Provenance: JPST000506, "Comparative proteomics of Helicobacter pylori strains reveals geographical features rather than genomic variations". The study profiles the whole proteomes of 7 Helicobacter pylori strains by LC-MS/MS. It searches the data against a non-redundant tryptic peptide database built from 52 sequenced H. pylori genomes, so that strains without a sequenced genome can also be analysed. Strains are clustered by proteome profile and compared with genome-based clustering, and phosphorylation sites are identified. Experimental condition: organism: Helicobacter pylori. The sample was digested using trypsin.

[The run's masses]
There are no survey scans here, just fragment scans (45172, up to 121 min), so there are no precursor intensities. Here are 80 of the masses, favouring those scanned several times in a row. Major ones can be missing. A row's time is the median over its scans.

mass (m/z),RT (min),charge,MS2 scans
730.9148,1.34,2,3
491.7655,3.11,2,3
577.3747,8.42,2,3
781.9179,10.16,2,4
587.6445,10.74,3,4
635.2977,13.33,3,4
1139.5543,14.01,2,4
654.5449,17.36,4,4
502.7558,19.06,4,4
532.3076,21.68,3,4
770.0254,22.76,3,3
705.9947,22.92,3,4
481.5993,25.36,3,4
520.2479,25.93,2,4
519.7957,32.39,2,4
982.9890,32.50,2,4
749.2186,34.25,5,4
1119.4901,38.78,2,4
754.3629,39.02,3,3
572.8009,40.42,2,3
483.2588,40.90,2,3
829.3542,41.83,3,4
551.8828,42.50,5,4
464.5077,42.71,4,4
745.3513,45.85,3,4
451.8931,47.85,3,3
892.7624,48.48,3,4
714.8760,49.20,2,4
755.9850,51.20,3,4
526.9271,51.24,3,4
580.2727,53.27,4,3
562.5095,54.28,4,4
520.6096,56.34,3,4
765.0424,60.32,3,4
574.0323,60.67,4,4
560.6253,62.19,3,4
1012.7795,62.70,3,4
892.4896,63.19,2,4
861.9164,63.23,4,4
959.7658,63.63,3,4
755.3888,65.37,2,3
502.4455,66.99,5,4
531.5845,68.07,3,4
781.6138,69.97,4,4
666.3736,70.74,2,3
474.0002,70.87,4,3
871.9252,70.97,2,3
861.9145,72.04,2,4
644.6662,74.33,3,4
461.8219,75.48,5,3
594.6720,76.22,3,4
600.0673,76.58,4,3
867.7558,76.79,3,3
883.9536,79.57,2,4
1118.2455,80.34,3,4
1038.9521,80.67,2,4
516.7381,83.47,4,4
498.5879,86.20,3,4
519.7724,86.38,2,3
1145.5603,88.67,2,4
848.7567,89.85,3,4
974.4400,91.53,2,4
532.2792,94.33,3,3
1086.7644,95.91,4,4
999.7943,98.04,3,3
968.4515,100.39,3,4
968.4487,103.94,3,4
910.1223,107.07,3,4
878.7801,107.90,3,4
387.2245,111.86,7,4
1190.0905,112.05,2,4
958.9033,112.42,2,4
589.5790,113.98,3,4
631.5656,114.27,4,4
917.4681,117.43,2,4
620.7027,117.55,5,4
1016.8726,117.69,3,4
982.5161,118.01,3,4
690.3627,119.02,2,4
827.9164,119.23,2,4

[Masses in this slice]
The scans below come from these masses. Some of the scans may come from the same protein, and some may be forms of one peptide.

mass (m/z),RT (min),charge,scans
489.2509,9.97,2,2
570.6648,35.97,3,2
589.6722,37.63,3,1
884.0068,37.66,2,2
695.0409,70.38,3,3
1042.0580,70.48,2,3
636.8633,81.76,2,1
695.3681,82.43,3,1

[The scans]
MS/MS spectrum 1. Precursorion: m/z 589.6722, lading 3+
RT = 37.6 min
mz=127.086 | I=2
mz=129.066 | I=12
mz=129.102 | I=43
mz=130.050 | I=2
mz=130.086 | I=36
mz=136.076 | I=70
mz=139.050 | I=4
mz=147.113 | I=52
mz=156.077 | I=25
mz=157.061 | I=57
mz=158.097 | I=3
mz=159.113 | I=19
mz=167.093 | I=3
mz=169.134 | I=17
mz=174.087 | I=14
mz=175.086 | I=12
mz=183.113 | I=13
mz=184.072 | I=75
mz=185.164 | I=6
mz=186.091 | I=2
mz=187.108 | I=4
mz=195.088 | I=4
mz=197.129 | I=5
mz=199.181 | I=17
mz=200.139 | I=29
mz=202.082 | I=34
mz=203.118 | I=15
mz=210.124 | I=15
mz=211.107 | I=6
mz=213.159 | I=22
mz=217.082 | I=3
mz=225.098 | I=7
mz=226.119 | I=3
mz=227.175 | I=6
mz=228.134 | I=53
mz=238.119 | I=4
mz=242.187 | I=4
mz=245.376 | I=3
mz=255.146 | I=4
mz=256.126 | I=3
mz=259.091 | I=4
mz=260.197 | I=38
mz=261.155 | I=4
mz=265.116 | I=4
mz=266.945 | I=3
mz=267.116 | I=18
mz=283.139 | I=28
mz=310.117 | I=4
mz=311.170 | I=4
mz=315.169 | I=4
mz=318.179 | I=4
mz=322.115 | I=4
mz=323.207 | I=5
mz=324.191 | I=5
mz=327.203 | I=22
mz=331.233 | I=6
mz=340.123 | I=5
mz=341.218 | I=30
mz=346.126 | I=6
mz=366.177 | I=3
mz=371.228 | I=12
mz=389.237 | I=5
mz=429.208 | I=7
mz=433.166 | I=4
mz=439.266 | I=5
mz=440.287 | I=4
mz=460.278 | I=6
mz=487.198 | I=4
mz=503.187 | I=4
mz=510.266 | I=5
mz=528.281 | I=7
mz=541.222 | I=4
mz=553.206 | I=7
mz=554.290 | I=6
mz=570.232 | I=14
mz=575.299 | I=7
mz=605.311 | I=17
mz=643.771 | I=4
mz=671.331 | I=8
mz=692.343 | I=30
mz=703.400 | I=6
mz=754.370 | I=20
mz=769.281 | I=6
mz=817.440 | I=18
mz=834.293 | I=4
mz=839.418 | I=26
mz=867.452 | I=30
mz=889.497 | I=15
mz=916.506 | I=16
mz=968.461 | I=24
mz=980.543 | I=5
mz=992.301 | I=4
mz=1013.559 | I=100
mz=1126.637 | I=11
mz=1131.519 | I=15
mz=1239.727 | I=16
Peak assignments:
  147.113 y1
  260.197 y2
  331.233 y3
  460.278 y4
  575.299 y5
  703.400 y6
  817.440 y7
  916.506 y8
  1013.559 y9
  1126.637 y10
  1239.727 y11
  202.082 b2
  429.208 b4
  528.281 b5
  129.102 y1-H2O
  130.086 y1-NH3
  242.187 y2-H2O
  184.072 b2-H2O
  283.139 b3-H2O
  510.266 b5-H2O
  174.087 a2
  311.170 int PVN
  327.203 int VQV
  341.218 int QVL
  439.266 int PVNK
  440.287 int VQVL
  554.290 int PVNKD
Call: [Carbamidomethyl]-GSVQVLLPVNKDEAIK
Match confidence: moderate, 75%
Protein: PDZ domain-containing protein (F7218_02155, A0A7K1NZ75), if the peptide is right

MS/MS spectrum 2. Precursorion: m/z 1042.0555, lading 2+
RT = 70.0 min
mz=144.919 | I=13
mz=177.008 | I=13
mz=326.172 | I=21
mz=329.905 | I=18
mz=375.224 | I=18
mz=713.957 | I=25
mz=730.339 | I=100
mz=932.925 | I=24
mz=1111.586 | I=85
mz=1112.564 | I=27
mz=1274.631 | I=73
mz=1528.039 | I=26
Peak assignments:
  730.339 y6
  1111.586 y10
  1274.631 y11
  326.172 int PDI
Call: GITPDIVIYPGKVPENENK
Match confidence: weak, 60%
Protein: PDZ domain-containing protein (F7218_02155, A0A7K1NZ75), if the peptide is right

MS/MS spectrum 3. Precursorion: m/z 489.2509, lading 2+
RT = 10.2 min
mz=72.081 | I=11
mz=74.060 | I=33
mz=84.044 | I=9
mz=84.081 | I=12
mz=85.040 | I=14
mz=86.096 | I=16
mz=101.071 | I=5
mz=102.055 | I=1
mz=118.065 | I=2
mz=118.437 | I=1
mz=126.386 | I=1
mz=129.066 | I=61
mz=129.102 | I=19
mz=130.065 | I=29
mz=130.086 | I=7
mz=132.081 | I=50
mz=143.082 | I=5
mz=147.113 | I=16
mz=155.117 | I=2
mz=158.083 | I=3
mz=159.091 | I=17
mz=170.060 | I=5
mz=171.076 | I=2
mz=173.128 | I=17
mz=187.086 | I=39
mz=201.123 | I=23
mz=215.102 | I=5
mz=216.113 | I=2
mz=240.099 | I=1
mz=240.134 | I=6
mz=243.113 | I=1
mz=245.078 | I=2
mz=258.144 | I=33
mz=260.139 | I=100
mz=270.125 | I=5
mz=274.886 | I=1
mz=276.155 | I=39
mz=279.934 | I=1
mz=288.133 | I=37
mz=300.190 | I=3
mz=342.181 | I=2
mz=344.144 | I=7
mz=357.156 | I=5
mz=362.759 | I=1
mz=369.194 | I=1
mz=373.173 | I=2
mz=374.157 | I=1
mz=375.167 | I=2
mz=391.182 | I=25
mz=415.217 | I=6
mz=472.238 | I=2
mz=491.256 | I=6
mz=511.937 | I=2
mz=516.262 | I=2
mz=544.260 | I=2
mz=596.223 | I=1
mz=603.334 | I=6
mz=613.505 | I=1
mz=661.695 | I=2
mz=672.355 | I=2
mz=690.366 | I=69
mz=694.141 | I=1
Peak assignments:
  147.113 y1
  276.155 y2
  391.182 y3
  603.334 y5
  690.366 y6
  288.133 b2
  375.167 b3
  129.102 y1-H2O
  130.086 y1-NH3
  258.144 y2-H2O
  373.173 y3-H2O
  374.157 y3-NH3
  472.238 y4-H2O
  672.355 y6-H2O
  270.125 b2-H2O
  357.156 b3-H2O
  74.060 a1
  260.139 a2
  173.128 int SI-CO
  201.123 int SI
  215.102 int VD
  245.078 int DE
  300.190 int SIV
  344.144 int VDE
  415.217 int SIVD
  72.081 V immonium
  84.044 E-H2O immonium
  84.081 K-NH3 immonium
  86.096 L/I immonium
  102.055 E immonium
  159.091 W immonium
Call: TWSIVDEK
Match confidence: very strong, 99%
Protein: PDZ domain-containing protein (F7218_02155, A0A7K1NZ75)

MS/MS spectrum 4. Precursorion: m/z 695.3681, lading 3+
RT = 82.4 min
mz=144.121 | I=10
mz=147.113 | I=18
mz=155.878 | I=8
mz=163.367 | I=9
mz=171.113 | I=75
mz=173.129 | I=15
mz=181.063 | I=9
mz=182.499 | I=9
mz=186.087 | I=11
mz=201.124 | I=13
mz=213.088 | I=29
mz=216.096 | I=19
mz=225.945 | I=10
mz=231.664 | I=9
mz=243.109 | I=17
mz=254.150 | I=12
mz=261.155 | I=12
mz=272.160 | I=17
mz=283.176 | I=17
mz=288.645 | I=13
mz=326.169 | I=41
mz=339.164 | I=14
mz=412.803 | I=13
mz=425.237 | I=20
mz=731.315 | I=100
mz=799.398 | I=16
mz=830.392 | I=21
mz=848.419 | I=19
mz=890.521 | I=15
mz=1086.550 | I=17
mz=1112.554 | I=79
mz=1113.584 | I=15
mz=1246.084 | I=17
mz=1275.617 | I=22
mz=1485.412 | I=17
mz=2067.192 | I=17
Peak assignments:
  147.113 y1
  261.155 y2
  731.315 y6
  830.392 y7
  1112.554 y10
  1275.617 y11
  171.113 b2
  272.160 b3
  254.150 b3-H2O
  213.088 int PD
  283.176 int PGK
  326.169 int PDI
  425.237 int PDIV
Call: GITPDIVIYPGKVPEN[Deamidated]ENK
Match confidence: moderate, 75%
Not ruled out: GITPDIVIYPGKVPENEN[Deamidated]K, very weak, 5%
Protein: PDZ domain-containing protein (F7218_02155, A0A7K1NZ75)

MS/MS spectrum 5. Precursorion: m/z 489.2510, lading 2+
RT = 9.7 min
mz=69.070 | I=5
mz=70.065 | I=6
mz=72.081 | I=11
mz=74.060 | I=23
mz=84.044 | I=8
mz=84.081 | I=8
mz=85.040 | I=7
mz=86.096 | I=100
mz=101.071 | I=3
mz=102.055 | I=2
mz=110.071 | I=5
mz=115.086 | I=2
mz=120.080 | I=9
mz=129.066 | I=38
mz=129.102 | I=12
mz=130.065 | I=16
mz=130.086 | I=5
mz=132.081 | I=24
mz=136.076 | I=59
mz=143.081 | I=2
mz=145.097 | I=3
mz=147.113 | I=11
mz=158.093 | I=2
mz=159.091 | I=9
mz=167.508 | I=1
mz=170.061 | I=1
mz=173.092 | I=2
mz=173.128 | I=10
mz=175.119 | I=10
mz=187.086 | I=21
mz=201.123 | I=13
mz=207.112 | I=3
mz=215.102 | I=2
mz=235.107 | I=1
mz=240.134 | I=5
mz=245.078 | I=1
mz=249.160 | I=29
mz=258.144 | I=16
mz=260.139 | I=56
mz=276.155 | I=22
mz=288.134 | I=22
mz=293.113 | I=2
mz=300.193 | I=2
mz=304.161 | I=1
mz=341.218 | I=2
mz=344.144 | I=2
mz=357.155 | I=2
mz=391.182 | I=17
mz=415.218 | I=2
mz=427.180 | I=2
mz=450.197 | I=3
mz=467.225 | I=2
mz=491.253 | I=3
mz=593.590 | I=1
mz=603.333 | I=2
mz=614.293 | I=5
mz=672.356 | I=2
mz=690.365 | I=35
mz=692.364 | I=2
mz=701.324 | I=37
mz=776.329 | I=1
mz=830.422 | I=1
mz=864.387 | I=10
The same precursor as scan 3. Recurring here: that scan's b2, y1, y2, y3, y5 and y6.
Peak assignments:
  147.113 y1
  276.155 y2
  391.182 y3
  603.333 y5
  690.365 y6
  288.134 b2
  129.102 y1-H2O
  130.086 y1-NH3
  258.144 y2-H2O
  672.356 y6-H2O
  357.155 b3-H2O
  74.060 a1
  260.139 a2
  173.128 int SI-CO
  201.123 int SI
  215.102 int VD
  245.078 int DE
  300.193 int SIV
  344.144 int VDE
  415.218 int SIVD
  72.081 V immonium
  84.044 E-H2O immonium
  84.081 K-NH3 immonium
  86.096 L/I immonium
  102.055 E immonium
  159.091 W immonium
Call: TWSIVDEK
Match confidence: very strong, 99%
Protein: PDZ domain-containing protein (F7218_02155, A0A7K1NZ75)
Probable co-eluting peptide: IYSFYER (2+, m/z 489.24): y1 175.119, y2 304.161, y3 467.225, y4 614.293, y5 701.324, y6 864.387

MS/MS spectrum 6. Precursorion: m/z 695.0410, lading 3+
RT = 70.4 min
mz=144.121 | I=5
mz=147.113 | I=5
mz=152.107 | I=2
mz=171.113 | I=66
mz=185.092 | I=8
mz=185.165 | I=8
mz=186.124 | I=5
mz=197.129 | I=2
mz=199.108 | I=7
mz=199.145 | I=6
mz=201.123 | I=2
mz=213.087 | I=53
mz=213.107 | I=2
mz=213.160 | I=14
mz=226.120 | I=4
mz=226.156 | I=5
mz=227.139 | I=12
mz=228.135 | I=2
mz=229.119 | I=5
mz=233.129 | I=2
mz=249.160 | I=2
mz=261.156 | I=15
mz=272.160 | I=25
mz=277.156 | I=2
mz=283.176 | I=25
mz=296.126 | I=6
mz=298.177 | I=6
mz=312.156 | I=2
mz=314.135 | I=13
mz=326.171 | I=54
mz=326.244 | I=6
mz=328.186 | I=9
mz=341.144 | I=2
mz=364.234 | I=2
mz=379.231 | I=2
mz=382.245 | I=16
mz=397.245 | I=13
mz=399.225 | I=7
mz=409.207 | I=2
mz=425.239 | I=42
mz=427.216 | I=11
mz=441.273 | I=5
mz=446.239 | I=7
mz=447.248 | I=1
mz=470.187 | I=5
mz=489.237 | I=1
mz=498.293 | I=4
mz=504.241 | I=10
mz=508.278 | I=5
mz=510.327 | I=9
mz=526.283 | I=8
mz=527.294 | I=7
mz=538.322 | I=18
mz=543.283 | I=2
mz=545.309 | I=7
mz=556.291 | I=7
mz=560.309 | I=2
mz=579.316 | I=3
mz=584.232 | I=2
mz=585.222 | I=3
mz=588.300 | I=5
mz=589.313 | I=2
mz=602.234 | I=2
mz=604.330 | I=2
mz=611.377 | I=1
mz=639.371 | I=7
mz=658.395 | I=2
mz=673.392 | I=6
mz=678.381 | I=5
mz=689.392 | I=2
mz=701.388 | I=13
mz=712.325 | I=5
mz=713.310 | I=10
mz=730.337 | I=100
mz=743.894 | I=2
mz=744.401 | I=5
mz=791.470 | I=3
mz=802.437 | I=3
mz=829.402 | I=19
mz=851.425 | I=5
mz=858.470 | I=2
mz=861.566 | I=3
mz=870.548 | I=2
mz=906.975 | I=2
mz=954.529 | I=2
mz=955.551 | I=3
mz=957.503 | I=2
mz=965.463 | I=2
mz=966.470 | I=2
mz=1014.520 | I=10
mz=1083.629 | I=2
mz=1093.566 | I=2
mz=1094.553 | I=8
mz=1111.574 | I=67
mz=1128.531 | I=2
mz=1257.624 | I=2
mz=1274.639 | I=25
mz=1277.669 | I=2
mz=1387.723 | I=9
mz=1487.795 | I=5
Peak assignments:
  147.113 y1
  261.156 y2
  504.241 y4
  730.337 y6
  829.402 y7
  957.503 y8
  1014.520 y9
  1111.574 y10
  556.291 y10++
  1274.639 y11
  1387.723 y12
  743.894 y13++
  171.113 b2
  272.160 b3
  712.325 y6-H2O
  713.310 y6-NH3
  1093.566 y10-H2O
  1094.553 y10-NH3
  579.316 b6-H2O
  678.381 b7-H2O
  791.470 b8-H2O
  954.529 b9-H2O
  185.092 int PD-CO
  185.165 int IV-CO
  186.124 int GK
  197.129 int VP
  199.108 int TP
  201.123 int DI-CO
  213.087 int PD
  213.160 int IV
  229.119 int DI
  249.160 int IY-CO
  277.156 int IY
  283.176 int PGK
  296.126 int TPD-H2O
  314.135 int TPD
  326.171 int PDI
  326.244 int IVI
  328.186 int DIV
  341.144 int PEN
  382.245 int PGKV
  425.239 int PDIV
  427.216 int ITPD
  441.273 int DIVI
  446.239 int YPGK
  470.187 int PENE
  538.322 int PDIVI
  584.232 int PENEN
  701.388 int PDIVIY
Call: GITPDIVIYPGKVPENENK
Match confidence: very strong, 99%
Protein: PDZ domain-containing protein (F7218_02155, A0A7K1NZ75)

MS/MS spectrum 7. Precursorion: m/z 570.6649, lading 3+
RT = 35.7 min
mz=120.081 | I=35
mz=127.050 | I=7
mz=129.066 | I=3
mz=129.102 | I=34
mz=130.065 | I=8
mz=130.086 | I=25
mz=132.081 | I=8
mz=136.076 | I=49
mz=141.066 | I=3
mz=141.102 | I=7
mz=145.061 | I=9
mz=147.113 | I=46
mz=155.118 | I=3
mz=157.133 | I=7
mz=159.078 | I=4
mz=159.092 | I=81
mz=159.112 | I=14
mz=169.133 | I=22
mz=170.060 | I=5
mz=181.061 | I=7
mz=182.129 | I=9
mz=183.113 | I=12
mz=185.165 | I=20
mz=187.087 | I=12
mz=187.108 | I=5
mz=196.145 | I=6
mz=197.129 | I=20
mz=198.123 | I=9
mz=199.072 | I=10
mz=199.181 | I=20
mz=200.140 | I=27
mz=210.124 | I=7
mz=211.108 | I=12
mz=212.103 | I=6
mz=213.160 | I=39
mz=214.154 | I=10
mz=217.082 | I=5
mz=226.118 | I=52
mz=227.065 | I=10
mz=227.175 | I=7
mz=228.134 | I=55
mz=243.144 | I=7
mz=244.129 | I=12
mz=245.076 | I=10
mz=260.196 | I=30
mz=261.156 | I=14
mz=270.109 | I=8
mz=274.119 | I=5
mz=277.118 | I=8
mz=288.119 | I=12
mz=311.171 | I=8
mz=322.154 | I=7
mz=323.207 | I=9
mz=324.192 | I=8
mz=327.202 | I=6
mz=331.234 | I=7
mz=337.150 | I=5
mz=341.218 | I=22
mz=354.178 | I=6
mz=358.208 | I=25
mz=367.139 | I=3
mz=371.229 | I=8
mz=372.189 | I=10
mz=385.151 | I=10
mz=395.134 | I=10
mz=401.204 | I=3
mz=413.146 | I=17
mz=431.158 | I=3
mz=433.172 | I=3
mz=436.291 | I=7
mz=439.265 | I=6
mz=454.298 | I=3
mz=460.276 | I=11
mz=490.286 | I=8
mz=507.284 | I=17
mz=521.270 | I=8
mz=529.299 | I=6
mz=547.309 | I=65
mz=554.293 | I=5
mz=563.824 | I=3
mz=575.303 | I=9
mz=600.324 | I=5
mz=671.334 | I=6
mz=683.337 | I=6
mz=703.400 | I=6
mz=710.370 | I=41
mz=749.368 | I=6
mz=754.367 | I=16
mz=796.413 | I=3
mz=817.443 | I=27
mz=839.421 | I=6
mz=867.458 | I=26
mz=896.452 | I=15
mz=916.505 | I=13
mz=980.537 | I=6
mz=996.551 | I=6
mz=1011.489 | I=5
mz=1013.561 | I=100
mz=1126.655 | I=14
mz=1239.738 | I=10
Peak assignments:
  147.113 y1
  260.196 y2
  331.234 y3
  460.276 y4
  575.303 y5
  703.400 y6
  817.443 y7
  916.505 y8
  1013.561 y9
  507.284 y9++
  1126.655 y10
  563.824 y10++
  1239.738 y11
  145.061 b2
  244.129 b3
  372.189 b4
  129.102 y1-H2O
  130.086 y1-NH3
  127.050 b2-H2O
  226.118 b3-H2O
  354.178 b4-H2O
  311.171 int PVN
  327.202 int VQV
  341.218 int QVL
  439.265 int PVNK
  554.293 int PVNKD
  683.337 int PVNKDE
Call: GSVQVLLPVNKDEAIK
Match confidence: very strong, 99%
Protein: PDZ domain-containing protein (F7218_02155, A0A7K1NZ75)

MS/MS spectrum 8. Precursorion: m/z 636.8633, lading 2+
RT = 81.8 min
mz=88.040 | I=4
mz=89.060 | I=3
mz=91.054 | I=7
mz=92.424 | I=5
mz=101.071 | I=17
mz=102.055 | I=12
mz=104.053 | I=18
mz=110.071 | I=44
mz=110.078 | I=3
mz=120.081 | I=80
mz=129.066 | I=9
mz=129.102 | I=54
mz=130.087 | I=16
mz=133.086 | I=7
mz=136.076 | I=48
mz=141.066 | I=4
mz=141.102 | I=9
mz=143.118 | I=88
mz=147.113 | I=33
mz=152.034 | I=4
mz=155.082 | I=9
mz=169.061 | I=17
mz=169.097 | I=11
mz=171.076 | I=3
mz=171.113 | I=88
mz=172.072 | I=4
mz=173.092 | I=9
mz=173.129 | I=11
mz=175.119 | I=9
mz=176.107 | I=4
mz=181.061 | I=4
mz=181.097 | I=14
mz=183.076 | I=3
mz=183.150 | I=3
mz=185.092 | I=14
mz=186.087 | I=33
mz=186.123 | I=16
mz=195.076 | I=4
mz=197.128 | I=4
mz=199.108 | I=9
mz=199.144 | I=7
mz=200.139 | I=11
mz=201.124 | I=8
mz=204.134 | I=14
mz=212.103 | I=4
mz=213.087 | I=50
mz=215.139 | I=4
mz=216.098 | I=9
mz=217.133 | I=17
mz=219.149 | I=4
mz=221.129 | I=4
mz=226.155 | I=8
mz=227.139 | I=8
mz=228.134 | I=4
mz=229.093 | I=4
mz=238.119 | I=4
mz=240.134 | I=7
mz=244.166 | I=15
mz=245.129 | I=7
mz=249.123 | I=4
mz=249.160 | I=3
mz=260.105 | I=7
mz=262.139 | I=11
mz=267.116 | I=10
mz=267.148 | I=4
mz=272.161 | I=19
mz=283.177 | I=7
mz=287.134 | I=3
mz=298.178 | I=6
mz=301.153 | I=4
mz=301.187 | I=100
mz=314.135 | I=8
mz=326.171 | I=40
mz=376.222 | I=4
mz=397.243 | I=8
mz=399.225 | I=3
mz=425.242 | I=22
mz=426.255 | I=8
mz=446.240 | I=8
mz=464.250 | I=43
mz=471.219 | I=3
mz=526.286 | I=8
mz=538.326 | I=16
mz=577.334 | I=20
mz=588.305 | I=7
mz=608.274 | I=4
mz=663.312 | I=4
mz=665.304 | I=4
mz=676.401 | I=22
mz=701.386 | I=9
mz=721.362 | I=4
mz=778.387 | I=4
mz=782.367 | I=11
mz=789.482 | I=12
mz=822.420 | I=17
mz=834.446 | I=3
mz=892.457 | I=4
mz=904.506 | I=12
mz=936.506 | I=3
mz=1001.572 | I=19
Relative to scan 6, the neutral mass is about 810.39 Da lighter. The peaks in common include scan 6's b2, b3 and y1. Moved by the same mass: that scan's y9 to 204.134 (y2 here), y10 to 301.187 (y3 here), y11 to 464.250 (y4 here), y12 to 577.334 (y5 here).
Peak assignments:
  147.113 y1
  204.134 y2
  301.187 y3
  464.250 y4
  577.334 y5
  676.401 y6
  789.482 y7
  904.506 y8
  1001.572 y9
  171.113 b2
  272.161 b3
  129.102 y1-H2O
  130.087 y1-NH3
  186.123 y2-H2O
  283.177 y3-H2O
  446.240 y4-H2O
  143.118 a2
  244.166 a3
  314.135 int TPD
  326.171 int PDI
  376.222 int VIY
  425.242 int PDIV
  538.326 int PDIVI
  701.386 int PDIVIY
  88.040 D immonium
  136.076 Y immonium
Call: GITPDIVIYPGK
Match confidence: very strong, 99%
Protein: PDZ domain-containing protein (F7218_02155, A0A7K1NZ75)

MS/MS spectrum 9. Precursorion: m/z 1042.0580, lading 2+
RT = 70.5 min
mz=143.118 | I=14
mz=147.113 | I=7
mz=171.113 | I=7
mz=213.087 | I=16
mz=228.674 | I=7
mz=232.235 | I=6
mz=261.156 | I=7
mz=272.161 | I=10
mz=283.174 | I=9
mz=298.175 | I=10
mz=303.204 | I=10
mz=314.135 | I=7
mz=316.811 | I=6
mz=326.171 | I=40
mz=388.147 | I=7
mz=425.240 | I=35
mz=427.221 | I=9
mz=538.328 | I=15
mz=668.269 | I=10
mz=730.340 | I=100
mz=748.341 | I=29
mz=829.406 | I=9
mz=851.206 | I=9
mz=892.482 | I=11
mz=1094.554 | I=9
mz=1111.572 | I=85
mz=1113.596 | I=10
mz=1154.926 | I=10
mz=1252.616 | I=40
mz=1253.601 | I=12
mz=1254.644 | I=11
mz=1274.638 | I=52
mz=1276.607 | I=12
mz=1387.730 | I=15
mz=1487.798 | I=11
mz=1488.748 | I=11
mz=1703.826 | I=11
The same neutral mass as scan 6, at another charge and at about the same time. Shared peaks include scan 6's b3, y1, y2, y6, y7, y10, y11 and y12.
Peak assignments:
  147.113 y1
  261.156 y2
  730.340 y6
  829.406 y7
  1111.572 y10
  1274.638 y11
  1387.730 y12
  171.113 b2
  272.161 b3
  1094.554 y10-NH3
  143.118 a2
  213.087 int PD
  283.174 int PGK
  314.135 int TPD
  326.171 int PDI
  425.240 int PDIV
  427.221 int ITPD
  538.328 int PDIVI
Call: GITPDIVIYPGKVPENENK
Match confidence: very strong, 99%
Protein: PDZ domain-containing protein (F7218_02155, A0A7K1NZ75)

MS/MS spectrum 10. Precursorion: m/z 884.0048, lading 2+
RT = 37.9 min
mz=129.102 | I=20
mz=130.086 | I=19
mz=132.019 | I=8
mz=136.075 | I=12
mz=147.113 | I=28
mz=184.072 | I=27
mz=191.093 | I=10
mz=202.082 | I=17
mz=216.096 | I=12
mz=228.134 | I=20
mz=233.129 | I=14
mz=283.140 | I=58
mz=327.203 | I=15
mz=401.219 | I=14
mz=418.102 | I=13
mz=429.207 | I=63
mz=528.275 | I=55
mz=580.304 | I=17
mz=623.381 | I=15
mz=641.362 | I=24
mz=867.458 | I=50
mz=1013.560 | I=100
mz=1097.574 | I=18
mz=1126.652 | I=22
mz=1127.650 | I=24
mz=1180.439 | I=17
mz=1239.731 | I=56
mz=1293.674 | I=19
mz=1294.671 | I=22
Peak assignments:
  147.113 y1
  1013.560 y9
  1126.652 y10
  1239.731 y11
  202.082 b2
  429.207 b4
  528.275 b5
  641.362 b6
  129.102 y1-H2O
  130.086 y1-NH3
  184.072 b2-H2O
  283.140 b3-H2O
  228.134 int VQ
  327.203 int VQV
  1127.650 y10 iso1
Call: [Carbamidomethyl]-GSVQVLLPVNKDEAIK
Match confidence: weak, 40%
Protein: PDZ domain-containing protein (F7218_02155, A0A7K1NZ75), if the peptide is right

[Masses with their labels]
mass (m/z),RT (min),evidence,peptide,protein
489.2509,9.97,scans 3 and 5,TWSIVDEK,PDZ domain-containing protein (A0A7K1NZ75)
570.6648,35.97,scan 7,GSVQVLLPVNKDEAIK,PDZ domain-containing protein (A0A7K1NZ75)
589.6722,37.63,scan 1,[Carbamidomethyl]-GSVQVLLPVNKDEAIK (uncertain),"PDZ domain-containing protein (A0A7K1NZ75), if the peptide is right"
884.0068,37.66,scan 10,[Carbamidomethyl]-GSVQVLLPVNKDEAIK (only a guess),"PDZ domain-containing protein (A0A7K1NZ75), if the peptide is right"
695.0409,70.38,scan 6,GITPDIVIYPGKVPENENK,PDZ domain-containing protein (A0A7K1NZ75)
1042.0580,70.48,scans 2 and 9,GITPDIVIYPGKVPENENK,PDZ domain-containing protein (A0A7K1NZ75)
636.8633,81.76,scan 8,GITPDIVIYPGK,PDZ domain-containing protein (A0A7K1NZ75)
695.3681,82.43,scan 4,GITPDIVIYPGKVPEN[Deamidated]ENK (site uncertain),PDZ domain-containing protein (A0A7K1NZ75)

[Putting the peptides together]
- Scans 3, 4, 5, 6, 7, 8 and 9: 4 peptides of PDZ domain-containing protein (F7218_02155, A0A7K1NZ75). These scans cover residues 331-346, 364-382 and 443-450 of its 459 residues. Scans 1, 2 and 10 may belong here too.